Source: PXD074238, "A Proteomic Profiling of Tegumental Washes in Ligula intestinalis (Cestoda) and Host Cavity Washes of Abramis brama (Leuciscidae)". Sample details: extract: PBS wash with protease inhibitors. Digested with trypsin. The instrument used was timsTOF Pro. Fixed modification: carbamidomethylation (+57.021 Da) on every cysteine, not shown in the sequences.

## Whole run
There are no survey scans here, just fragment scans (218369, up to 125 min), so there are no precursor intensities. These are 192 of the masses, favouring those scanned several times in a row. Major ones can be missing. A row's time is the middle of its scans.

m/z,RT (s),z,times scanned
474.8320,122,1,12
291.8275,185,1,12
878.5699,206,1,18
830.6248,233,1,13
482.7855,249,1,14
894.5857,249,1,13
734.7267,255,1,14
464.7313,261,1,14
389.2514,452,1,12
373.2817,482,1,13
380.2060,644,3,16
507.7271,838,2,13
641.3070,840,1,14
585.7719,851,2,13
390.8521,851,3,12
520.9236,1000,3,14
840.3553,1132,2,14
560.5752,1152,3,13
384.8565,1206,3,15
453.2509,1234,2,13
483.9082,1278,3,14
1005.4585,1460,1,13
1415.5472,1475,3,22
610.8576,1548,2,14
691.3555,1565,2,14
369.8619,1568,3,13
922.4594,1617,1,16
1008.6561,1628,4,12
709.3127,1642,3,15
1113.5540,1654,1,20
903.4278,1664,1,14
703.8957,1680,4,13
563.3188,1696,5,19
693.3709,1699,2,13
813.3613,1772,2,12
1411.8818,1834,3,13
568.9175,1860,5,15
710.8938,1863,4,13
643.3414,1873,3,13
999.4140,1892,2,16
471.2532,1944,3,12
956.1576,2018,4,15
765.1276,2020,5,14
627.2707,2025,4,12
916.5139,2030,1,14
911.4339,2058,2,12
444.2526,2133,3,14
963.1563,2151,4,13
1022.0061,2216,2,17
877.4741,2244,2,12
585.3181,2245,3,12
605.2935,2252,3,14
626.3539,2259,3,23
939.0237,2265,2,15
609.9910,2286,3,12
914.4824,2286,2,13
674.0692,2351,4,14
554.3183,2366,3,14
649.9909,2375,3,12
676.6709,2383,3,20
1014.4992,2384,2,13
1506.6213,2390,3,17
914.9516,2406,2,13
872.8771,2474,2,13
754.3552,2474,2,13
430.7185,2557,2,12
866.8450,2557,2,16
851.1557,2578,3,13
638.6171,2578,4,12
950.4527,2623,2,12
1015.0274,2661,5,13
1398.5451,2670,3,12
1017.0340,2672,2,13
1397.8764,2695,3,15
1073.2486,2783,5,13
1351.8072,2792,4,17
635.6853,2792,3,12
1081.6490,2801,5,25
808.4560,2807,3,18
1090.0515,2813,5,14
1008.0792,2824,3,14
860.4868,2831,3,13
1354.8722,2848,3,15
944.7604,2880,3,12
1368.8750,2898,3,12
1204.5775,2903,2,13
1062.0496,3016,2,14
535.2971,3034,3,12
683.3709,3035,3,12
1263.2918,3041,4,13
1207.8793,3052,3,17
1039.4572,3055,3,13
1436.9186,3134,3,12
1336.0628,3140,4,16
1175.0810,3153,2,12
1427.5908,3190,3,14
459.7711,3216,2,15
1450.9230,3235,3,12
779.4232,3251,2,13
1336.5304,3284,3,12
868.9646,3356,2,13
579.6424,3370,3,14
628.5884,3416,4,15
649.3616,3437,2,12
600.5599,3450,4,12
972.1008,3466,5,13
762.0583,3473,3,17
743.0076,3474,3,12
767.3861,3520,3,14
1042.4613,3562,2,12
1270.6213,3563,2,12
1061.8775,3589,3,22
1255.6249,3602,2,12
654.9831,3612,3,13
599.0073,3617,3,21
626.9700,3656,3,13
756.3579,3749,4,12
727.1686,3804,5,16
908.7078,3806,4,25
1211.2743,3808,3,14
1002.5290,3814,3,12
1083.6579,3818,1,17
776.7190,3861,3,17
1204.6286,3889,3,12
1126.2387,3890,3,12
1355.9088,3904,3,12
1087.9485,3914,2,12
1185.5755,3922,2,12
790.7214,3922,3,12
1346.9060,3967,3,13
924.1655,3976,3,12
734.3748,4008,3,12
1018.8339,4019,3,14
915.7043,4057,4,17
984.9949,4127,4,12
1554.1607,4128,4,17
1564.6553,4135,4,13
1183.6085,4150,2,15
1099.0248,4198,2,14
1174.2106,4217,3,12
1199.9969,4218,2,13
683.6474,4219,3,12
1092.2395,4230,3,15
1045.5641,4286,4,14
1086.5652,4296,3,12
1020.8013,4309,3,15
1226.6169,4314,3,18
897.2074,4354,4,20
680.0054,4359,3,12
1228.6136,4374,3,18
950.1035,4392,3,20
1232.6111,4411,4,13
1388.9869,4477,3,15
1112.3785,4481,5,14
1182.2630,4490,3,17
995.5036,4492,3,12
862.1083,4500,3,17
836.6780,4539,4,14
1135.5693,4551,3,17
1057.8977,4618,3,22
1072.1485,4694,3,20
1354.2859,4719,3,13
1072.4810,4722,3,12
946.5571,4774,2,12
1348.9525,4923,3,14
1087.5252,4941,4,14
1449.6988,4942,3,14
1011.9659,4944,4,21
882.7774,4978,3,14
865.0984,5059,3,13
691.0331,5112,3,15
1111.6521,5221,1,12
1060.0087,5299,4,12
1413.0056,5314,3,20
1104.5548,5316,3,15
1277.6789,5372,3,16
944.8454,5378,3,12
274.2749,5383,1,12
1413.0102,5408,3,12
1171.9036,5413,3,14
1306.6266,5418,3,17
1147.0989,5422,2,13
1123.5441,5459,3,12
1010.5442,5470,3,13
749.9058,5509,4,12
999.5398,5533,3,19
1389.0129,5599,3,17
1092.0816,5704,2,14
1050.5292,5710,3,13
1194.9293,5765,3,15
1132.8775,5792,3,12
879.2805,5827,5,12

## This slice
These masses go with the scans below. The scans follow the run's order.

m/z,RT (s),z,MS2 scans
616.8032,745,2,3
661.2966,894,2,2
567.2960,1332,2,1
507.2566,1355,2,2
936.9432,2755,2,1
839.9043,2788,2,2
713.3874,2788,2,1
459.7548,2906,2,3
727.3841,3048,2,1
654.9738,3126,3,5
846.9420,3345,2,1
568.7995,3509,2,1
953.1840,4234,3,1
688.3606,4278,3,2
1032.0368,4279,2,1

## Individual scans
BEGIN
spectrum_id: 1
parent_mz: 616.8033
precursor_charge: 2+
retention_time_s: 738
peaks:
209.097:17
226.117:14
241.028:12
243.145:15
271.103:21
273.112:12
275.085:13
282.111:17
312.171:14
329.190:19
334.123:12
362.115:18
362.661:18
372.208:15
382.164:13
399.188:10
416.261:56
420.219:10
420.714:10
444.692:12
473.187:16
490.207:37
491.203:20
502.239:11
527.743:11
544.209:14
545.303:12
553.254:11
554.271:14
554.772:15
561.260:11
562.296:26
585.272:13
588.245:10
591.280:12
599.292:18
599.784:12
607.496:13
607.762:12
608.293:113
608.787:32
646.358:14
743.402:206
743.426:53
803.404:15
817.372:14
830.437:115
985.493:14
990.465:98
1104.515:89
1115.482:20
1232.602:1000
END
Peak annotations: y4 at 416.261, y5 +E at 545.303, y6 +T at 646.358, y7 +P at 743.402, y7(2+) at 372.208, y8 +S at 830.437, y9 +C at 990.465, y10 +N at 1104.515, b2 +KN at 243.145, b4 +CS at 490.207, b8(2+) at 444.692, b2-17 at 226.117, b4-17 at 473.187, parent-17(2+) at 608.293, parent at 1232.602, NCS internal at 362.115, PTEA internal at 399.188
Peptide: KNCSPTEAAVR [firm]

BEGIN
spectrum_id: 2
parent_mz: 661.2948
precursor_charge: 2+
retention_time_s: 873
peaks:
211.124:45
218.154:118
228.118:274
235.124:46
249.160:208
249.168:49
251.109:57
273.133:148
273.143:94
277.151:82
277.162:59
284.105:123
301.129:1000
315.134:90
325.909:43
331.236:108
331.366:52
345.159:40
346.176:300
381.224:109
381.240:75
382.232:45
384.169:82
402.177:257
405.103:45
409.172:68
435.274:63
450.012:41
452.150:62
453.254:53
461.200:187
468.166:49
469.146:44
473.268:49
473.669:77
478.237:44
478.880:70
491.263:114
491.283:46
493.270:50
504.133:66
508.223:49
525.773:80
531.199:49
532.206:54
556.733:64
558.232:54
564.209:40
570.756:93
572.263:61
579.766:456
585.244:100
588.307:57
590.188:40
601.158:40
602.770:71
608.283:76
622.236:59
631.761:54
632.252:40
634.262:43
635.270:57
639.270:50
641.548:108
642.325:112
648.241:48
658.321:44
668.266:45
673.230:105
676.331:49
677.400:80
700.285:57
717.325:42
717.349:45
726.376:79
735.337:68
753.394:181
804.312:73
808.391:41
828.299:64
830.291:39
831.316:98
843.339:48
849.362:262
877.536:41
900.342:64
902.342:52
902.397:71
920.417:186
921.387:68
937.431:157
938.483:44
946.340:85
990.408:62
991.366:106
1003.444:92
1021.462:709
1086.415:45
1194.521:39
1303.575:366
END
Peak annotations: y2 +AK at 218.154, y3 +I at 331.236, y4 +C at 491.263, y6 +ED at 735.337, y7 +N at 849.362, y8 +A at 920.417, y9 +T at 1021.462, y10(2+) +H at 579.766, b2 +YH at 301.129, b3 +T at 402.177, b7 at 831.316, b8 +C at 991.366, y6-18 at 717.325, y8-18 at 902.397, y9-18 at 1003.444, y10-18(2+) at 570.756, b3-18 at 384.169, b9-18 at 1086.415, a2 at 273.133, CIA internal at 345.159
Peptide: YHTANEDCIAK [firm]

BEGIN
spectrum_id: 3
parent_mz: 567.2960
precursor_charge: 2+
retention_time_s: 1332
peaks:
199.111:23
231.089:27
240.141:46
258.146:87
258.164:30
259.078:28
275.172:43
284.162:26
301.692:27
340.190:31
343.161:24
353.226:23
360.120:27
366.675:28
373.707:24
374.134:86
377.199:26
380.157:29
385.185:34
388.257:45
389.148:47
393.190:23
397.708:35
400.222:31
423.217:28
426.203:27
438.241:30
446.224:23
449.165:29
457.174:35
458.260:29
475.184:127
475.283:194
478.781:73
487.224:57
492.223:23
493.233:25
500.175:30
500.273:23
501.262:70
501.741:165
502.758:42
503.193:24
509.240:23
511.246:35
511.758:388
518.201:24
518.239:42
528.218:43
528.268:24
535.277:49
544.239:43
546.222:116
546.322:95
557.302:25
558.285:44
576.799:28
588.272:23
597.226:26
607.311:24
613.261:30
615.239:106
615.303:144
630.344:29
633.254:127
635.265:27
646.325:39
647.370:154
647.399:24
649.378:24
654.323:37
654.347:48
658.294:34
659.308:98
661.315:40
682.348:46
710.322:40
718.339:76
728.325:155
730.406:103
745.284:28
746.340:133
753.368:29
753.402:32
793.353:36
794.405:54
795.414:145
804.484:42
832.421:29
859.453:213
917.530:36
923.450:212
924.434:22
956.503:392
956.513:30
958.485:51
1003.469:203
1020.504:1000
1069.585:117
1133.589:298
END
Peak annotations: y2 +QK at 275.172, y3 +I at 388.257, y4 +S at 475.283, y7 +MTS at 794.405, y7(2+) at 397.708, y8 +E at 923.450, y9 +P at 1020.504, b3 +LPE at 340.190, b6 +MTS at 659.308, b7 +S at 746.340, y2-17 at 258.146, y4-17 at 458.260, y9-17 at 1003.469, b7-18 at 728.325, parent at 1133.589, PEMTS internal at 546.222, PEMTSS internal at 633.254
Peptide: LPEMTSSIQK [good]

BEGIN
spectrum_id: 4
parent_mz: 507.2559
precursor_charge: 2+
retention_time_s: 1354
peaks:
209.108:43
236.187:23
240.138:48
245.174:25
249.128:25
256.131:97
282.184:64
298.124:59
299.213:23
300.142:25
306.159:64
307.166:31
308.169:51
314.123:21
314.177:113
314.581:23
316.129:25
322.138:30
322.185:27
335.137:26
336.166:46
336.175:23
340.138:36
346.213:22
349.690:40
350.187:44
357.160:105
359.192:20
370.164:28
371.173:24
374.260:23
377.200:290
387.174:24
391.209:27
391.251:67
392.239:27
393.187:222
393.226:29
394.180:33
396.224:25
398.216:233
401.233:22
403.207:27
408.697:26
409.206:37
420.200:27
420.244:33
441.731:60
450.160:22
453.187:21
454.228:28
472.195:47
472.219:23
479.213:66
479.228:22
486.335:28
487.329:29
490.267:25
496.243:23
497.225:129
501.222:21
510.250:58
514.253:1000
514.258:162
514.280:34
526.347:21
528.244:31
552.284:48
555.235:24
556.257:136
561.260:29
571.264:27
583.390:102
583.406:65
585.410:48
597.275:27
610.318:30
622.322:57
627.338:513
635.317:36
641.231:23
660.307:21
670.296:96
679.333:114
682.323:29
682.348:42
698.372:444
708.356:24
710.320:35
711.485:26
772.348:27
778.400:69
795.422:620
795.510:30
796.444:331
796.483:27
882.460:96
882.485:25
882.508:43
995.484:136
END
Peak annotations: y2 +MR at 306.159, y3 +A at 377.200, y4 +H at 514.253, y5 +I at 627.338, y5(2+) at 314.177, y6 +A at 698.372, y6(2+) at 349.690, y7 +P at 795.422, y7(2+) at 398.216, y8 +S at 882.460, y8(2+) at 441.731, b3 +MSP at 316.129, b4 +A at 387.174, b7 +IHA at 708.356, b8(2+) +M at 420.200, y4-18 at 496.243, y4-17 at 497.225, y5-17 at 610.318, y7-17 at 778.400, b3-18 at 298.124, SPA internal at 256.131, AIH internal at 322.185, AIHA internal at 393.226
Peptide: MSPAIHAMR [firm]

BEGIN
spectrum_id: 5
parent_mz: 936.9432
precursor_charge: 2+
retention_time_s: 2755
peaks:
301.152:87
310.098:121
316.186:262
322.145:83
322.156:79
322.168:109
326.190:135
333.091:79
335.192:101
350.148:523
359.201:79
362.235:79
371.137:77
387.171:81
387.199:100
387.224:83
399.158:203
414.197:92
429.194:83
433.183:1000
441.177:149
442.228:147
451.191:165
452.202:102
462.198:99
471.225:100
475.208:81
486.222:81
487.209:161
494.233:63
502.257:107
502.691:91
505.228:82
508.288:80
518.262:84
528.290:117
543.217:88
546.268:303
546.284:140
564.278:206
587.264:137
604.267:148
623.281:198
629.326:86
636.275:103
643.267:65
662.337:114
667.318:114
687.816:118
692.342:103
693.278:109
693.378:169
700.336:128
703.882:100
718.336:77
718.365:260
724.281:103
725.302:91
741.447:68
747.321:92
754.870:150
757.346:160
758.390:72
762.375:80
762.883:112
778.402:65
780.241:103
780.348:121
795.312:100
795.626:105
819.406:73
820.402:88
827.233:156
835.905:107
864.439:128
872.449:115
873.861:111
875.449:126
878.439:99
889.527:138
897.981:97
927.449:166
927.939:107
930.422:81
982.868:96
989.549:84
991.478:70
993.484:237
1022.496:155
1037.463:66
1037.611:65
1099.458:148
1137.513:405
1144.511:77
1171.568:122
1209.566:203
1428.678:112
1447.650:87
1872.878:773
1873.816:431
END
Peak annotations: y3 +STK at 335.192, y6 +CTA at 667.318, y10 at 1022.496, y11 +N(deam) at 1137.513, y15(2+) at 762.375, b2 +YW at 350.148, b3 +T at 451.191, b4 +L at 564.278, b3-18 at 433.183, b4-18 at 546.268, b6-18 at 718.365, a2 at 322.156, parent-18(2+) at 927.939, parent at 1872.878, TLT internal at 316.186, TLTA internal at 387.224, y15(2+)+i at 762.883
Peptide: YWTLTAN(deam)GGLQCTASTK [fair]

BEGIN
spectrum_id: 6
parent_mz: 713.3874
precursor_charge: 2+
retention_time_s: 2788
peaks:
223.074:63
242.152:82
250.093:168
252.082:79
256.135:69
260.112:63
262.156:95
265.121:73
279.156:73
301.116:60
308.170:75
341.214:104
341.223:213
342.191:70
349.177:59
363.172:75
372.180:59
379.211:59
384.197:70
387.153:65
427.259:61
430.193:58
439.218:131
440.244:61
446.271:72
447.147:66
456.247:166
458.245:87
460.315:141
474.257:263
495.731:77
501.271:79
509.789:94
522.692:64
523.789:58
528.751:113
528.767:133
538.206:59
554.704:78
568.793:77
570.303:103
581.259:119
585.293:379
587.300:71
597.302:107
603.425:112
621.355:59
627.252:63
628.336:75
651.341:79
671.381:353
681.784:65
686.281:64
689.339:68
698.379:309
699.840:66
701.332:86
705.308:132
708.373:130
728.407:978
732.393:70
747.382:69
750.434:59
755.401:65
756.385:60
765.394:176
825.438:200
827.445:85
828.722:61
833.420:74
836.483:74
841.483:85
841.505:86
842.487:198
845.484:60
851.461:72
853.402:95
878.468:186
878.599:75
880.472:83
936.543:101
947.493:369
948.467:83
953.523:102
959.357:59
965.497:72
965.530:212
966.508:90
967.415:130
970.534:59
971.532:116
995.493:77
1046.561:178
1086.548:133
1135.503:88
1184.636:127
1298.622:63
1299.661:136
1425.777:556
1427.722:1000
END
Peak annotations: y2 +SR at 262.156, y4 +AL at 446.271, y6 +PQ at 671.381, y7 +G at 728.407, y8 +I at 841.483, y9 +E at 970.534, b3 +LNI at 341.223, b4 +D at 456.247, b5 +E at 585.293, b6 +I at 698.379, b7 +G at 755.401, y9-17 at 953.523, b4-17 at 439.218, parent at 1425.777
Peptide: LNIDEIGPQALSR [firm]

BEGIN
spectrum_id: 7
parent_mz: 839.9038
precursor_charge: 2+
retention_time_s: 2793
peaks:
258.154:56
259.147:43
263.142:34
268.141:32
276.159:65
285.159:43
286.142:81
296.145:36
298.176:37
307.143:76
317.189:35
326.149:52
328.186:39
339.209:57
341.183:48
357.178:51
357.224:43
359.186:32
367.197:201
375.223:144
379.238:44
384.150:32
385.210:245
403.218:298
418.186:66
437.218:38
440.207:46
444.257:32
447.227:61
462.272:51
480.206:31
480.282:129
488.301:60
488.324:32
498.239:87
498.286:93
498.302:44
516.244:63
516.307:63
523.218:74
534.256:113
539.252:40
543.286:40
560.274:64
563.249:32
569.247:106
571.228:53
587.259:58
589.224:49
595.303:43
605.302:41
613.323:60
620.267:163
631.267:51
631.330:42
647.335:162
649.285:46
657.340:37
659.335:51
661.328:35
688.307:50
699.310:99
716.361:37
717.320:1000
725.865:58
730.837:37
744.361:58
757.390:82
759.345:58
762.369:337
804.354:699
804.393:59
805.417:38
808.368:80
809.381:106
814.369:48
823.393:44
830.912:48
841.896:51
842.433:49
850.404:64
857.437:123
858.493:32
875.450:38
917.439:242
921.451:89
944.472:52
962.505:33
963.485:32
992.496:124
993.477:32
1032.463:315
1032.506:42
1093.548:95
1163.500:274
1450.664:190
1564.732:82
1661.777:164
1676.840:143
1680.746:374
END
Peak annotations: y2 +CK at 307.143, y4 +SE at 523.218, y5 +P at 620.267, y6 +P at 717.320, y7 +S at 804.354, y8 +I at 917.439, y9 +D at 1032.463, y10 +M at 1163.500, b4 at 403.218, b5 +L at 516.307, b6 +M at 647.335, b7 +D at 762.369, b8 +I at 875.450, y6-18 at 699.310, y13-18(2+) at 730.837, b4-18 at 385.210, b5-18 at 498.286, b7-18 at 744.361, b8-18 at 857.437, b9-18 at 944.472, ISP internal at 298.176, TTLM internal at 447.227
Peptide: ISTTLMDISPPSECK [firm]
Probable second peptide in the scan: VGEATETALCCLVEK [z=2] - b3 at 286.142, b4 at 357.178, y3 at 375.223, b8 at 759.345, y6 at 808.368, y7 at 921.451

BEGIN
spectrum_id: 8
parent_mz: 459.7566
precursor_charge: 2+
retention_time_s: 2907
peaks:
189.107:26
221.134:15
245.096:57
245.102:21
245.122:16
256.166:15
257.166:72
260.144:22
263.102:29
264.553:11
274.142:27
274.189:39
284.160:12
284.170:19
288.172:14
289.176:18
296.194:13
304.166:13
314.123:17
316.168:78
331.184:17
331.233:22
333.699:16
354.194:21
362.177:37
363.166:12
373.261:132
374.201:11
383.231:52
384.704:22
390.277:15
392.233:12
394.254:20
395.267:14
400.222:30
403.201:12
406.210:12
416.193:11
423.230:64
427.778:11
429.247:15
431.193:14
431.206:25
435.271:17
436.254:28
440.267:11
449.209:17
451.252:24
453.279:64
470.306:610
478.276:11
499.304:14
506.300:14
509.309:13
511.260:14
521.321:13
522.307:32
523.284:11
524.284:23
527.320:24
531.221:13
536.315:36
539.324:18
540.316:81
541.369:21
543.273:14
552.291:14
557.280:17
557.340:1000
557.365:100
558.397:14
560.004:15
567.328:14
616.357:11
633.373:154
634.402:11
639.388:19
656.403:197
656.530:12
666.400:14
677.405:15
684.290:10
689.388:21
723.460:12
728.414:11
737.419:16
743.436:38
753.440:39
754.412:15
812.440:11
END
Peak annotations: y2 +VR at 274.189, y3 +V at 373.261, y4 +P at 470.306, y5 +S at 557.340, y6 +V at 656.403, y7 +S at 743.436, b2 +(fo)-FS at 263.102, b3 +V at 362.177, b4 +S at 449.209, y4-17 at 453.279, y5-18 at 539.324, y5-17 at 540.316, y6-17 at 639.388, b2-18 at 245.096, b4-18 at 431.193, SVS internal at 274.142, VSP internal at 284.160, PVV internal at 296.194, VSPV internal at 383.231
Peptide: (fo)-FSVSPVVR [good]

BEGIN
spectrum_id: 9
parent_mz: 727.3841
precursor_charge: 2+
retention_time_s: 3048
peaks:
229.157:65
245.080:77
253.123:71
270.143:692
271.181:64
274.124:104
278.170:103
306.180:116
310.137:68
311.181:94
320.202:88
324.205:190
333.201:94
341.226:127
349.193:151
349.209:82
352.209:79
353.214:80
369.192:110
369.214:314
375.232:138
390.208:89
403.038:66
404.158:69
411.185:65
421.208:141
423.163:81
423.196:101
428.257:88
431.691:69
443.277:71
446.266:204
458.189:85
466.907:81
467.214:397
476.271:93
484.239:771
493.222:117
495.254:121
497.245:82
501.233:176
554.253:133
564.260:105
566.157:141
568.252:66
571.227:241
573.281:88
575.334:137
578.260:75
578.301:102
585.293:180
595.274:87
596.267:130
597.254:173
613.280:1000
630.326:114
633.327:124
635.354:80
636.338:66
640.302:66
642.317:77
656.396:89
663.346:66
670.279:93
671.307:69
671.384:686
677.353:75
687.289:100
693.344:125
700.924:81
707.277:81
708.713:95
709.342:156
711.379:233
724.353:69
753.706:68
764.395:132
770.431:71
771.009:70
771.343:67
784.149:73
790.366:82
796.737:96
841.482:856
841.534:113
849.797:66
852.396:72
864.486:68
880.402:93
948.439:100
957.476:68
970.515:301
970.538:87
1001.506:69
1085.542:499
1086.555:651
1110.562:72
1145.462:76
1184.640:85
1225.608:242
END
Compared with scan 6, the neutral mass is about 27.99 Da heavier. The peaks in common include that scan's y4, y6, y8 and y9. Shifted by that mass: that scan's b3 to 369.214, b4 to 484.239, b5 to 613.280.
Peak annotations: y3 +LSR at 375.232, y4 +A at 446.266, y6 +PQ at 671.384, y8 +IG at 841.482, y9 +E at 970.538, y10 +D at 1085.542, b3 +(fo)-LNI at 369.214, b4 +D at 484.239, b5 +E at 613.280, y4-18 at 428.257, y7-17 at 711.379, b4-17 at 467.214, b5-18 at 595.274, b5-17 at 596.267, b6-17 at 709.342, y10+i at 1086.555
Peptide: (fo)-LNIDEIGPQALSR [good]

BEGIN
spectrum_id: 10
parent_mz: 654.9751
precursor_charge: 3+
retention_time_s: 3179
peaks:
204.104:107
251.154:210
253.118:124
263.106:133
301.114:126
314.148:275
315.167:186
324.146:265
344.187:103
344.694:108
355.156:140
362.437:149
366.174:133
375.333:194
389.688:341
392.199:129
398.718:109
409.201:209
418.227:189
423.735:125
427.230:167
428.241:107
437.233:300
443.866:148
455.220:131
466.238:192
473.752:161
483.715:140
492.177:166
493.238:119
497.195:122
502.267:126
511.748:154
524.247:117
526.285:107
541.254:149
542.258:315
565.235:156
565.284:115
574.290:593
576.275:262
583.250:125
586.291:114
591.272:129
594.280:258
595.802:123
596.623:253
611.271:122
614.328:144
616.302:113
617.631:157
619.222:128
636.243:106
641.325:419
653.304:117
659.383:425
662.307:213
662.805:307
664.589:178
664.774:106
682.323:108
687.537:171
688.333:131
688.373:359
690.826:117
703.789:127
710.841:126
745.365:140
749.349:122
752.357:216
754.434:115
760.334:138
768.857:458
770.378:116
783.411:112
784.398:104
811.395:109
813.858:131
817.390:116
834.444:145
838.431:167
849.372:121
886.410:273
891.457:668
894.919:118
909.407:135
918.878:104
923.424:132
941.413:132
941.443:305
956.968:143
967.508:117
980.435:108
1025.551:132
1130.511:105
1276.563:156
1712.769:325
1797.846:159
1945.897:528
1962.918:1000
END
Peak annotations: y3 +HSA at 314.148, y4 +I at 427.230, y5 +D at 542.258, y6 +V at 641.325, y7 +E at 770.378, y9 +GN at 941.443, y12 +FGM at 1276.563, y15 +WHL at 1712.769, b2 +IH at 251.154, b3 +W at 437.233, b4 +H at 574.290, b5(2+) +L at 344.187, b6 +F at 834.444, b7 +G at 891.457, b8(2+) +M at 511.748, b13(2+) at 768.857, y5-18 at 524.247, y7-18 at 752.357, y9-18 at 923.424, b11-17(2+) at 653.304, b13-17(2+) at 760.334, parent at 1962.918, GNE internal at 301.114
Peptide: IHWHLFGMGNEVDIHSA [firm]

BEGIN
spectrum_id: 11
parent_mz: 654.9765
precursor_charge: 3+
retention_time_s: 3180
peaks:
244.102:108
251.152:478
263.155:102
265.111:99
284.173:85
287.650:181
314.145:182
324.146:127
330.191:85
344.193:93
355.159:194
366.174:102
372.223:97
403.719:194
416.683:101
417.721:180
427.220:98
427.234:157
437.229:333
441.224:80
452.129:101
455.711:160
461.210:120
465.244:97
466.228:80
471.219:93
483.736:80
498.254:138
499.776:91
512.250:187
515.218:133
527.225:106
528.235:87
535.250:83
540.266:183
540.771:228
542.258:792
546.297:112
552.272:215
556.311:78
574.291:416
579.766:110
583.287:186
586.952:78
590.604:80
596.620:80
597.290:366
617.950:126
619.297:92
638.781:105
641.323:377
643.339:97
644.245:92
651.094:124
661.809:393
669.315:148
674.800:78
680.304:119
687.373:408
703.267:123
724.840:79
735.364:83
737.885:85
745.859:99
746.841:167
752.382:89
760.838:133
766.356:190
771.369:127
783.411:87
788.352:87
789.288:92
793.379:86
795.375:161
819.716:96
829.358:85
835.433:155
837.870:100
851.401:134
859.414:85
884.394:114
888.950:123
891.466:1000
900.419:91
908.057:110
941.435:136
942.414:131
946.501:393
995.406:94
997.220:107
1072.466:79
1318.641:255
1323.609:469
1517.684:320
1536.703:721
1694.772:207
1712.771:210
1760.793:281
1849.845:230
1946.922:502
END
Same precursor as scan 10 and at about the same time. Recurring here: that scan's b5(2+), b7, y3, y4, y5, y6, y9 and y15.
Peak annotations: y3 +HSA at 314.145, y4 +I at 427.234, y5 +D at 542.258, y6 +V at 641.323, y8 +NE at 884.394, y9 +G at 941.435, y9(2+) at 471.219, y10 +M at 1072.466, y12(2+) +FG at 638.781, y15 +WHL at 1712.771, y16 +H at 1849.845, b2 +IH at 251.152, b3 +W at 437.229, b4 +H at 574.291, b4(2+) at 287.650, b5 +L at 687.373, b5(2+) at 344.193, b6(2+) +F at 417.721, b7 +G at 891.466, b9(2+) +MG at 540.266, b10(2+) +N at 597.290, b11(2+) +E at 661.809, b13 +VD at 1536.703, y10-17(2+) at 528.235, y15-18 at 1694.772, a4 at 546.297, HW internal at 324.146, VDIH internal at 465.244, b9(2+)+i at 540.771
Peptide: IHWHLFGMGNEVDIHSA [firm]

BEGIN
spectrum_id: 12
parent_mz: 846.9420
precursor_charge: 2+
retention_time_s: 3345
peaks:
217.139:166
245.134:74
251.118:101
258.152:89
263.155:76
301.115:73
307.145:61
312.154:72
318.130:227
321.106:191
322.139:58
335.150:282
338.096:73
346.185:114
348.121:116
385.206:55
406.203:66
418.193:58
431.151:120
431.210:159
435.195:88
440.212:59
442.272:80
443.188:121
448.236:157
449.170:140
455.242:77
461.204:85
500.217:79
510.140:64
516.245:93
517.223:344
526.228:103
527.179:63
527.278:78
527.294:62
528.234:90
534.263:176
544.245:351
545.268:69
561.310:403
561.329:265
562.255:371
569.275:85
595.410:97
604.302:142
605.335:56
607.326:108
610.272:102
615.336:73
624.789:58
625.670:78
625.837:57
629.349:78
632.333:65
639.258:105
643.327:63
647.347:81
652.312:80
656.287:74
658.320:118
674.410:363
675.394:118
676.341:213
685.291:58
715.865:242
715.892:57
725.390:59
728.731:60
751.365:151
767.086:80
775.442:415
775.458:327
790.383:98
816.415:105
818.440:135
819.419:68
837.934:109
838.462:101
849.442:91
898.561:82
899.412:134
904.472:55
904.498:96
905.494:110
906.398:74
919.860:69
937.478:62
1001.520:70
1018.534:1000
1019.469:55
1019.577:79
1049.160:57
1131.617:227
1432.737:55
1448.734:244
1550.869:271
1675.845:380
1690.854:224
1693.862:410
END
Peak annotations: none made
Peptide: no confident match

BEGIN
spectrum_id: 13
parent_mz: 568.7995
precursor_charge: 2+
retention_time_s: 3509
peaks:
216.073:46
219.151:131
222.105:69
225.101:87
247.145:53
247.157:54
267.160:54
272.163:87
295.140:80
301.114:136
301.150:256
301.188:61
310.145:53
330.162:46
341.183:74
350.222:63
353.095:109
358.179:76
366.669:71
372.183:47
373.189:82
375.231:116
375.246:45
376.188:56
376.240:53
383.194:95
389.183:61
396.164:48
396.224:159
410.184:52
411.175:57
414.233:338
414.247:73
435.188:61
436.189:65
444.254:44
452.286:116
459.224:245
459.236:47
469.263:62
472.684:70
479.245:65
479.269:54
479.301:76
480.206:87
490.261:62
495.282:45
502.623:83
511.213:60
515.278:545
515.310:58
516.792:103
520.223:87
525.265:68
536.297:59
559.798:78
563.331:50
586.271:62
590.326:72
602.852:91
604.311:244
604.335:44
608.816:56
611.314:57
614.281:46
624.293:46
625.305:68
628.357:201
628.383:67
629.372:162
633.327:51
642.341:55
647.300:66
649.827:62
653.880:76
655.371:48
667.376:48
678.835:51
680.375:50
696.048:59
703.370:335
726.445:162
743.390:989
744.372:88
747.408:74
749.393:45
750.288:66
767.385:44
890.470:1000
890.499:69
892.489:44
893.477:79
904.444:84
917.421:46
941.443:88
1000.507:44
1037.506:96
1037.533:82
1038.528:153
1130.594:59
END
Peak annotations: y3 +D(-h2o)GK at 301.150, y4 +I at 414.233, y5 +T at 515.278, y6 +I at 628.357, y7 +D at 743.390, y8 +F at 890.470, y9 +F at 1037.533, b2 +VF at 247.145, y4-18 at 396.224, b5-18 at 604.311, a2 at 219.151, parent-18(2+) at 559.798, FDI internal at 376.188
Peptide: VFFDITID(-h2o)GK [good]

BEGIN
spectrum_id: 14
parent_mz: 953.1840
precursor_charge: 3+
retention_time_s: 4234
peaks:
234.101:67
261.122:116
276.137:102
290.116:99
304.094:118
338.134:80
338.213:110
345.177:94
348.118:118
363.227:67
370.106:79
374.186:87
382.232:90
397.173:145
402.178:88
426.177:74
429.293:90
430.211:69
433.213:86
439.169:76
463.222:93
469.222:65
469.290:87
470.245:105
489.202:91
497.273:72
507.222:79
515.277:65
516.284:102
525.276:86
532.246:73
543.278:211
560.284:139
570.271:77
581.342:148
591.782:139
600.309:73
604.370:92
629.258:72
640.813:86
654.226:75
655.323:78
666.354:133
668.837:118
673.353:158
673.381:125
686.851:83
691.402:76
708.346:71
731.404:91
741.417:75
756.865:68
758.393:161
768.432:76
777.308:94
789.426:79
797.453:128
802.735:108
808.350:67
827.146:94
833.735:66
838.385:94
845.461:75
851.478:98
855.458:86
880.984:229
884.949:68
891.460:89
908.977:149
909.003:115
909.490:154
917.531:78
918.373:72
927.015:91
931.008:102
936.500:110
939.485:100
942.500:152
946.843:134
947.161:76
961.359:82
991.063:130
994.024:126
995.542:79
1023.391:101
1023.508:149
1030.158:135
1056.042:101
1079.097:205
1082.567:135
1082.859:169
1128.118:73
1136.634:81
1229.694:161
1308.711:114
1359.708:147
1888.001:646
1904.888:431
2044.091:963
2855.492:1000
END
Peak annotations: y8 at 917.531, y17(2+) at 908.977, y18 +A at 1888.001, y19(2+) +V at 994.024, y20 +G at 2044.091, y21(2+) +I at 1079.097, b4 at 402.178, b5 +S at 489.202, b6-18 at 570.271, parent-18(3+) at 947.161
Peptide: GWGTSVIIGVAGAGQEISTRPFQLVTGR [good]

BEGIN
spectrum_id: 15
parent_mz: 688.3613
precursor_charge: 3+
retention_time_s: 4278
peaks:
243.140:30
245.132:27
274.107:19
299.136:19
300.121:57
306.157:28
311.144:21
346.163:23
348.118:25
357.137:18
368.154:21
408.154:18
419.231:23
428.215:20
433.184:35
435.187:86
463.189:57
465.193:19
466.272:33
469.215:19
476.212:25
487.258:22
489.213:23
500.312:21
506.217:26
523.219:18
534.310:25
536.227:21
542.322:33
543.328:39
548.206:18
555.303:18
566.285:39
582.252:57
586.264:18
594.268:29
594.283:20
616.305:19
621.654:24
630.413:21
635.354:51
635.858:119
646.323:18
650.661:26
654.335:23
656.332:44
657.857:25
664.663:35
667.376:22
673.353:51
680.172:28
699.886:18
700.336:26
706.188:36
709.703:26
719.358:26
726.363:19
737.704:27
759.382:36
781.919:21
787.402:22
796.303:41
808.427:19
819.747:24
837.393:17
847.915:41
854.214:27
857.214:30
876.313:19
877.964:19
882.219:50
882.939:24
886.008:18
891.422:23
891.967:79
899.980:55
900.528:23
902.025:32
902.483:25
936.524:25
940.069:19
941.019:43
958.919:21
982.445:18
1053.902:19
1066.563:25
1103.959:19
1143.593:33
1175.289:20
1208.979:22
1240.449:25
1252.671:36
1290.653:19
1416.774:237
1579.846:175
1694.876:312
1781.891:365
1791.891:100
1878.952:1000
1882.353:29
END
Peak annotations: y4 at 542.322, y5 +M at 673.353, y11(2+) at 635.354, y12 +F at 1416.774, y13 +Y at 1579.846, y14 +D at 1694.876, y15 +S at 1781.891, y16 +P at 1878.952, b16 at 1791.891, y5-17 at 656.332, y11-17 at 1252.671, y12-18(2+) at 699.886, y13-17(2+) at 781.919, y15-17(2+) at 882.939, LM internal at 245.132
Peptide: LAPSDYFGEIALLMNRPR [firm]

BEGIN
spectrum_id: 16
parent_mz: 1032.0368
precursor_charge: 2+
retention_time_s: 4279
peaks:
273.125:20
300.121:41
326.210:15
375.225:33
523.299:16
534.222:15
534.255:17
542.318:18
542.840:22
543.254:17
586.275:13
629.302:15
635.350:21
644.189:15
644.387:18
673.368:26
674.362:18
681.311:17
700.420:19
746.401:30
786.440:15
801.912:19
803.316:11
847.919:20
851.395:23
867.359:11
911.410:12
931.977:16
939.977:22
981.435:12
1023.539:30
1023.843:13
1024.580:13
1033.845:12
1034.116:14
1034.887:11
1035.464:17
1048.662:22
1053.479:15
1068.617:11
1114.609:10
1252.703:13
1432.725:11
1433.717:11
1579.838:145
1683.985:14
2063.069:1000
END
The same neutral mass as scan 15, in a different charge state and at about the same time. Shared peaks include scan 15's y4, y5, y11(2+) and y13.
Peak annotations: y4 at 542.318, y5 +M at 673.368, y6 +L at 786.440, y11(2+) at 635.350, y13 +YF at 1579.838, y16(2+) +PSD at 939.977, b8 at 851.395, y11-17 at 1252.703, b6-18 at 629.302, parent-17(2+) at 1023.539, parent at 2063.069
Peptide: LAPSDYFGEIALLMNRPR [good]

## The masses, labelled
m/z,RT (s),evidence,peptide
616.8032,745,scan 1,KNCSPTEAAVR
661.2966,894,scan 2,YHTANEDCIAK
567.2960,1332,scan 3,LPEMTSSIQK
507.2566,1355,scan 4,MSPAIHAMR
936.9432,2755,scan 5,YWTLTAN(deam)GGLQCTASTK (uncertain)
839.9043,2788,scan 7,ISTTLMDISPPSECK
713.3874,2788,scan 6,LNIDEIGPQALSR
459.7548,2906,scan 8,(fo)-FSVSPVVR
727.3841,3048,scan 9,(fo)-LNIDEIGPQALSR
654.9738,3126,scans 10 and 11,IHWHLFGMGNEVDIHSA
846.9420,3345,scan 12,unassigned
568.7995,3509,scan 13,VFFDITID(-h2o)GK
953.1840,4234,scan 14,GWGTSVIIGVAGAGQEISTRPFQLVTGR
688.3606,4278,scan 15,LAPSDYFGEIALLMNRPR
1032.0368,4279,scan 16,LAPSDYFGEIALLMNRPR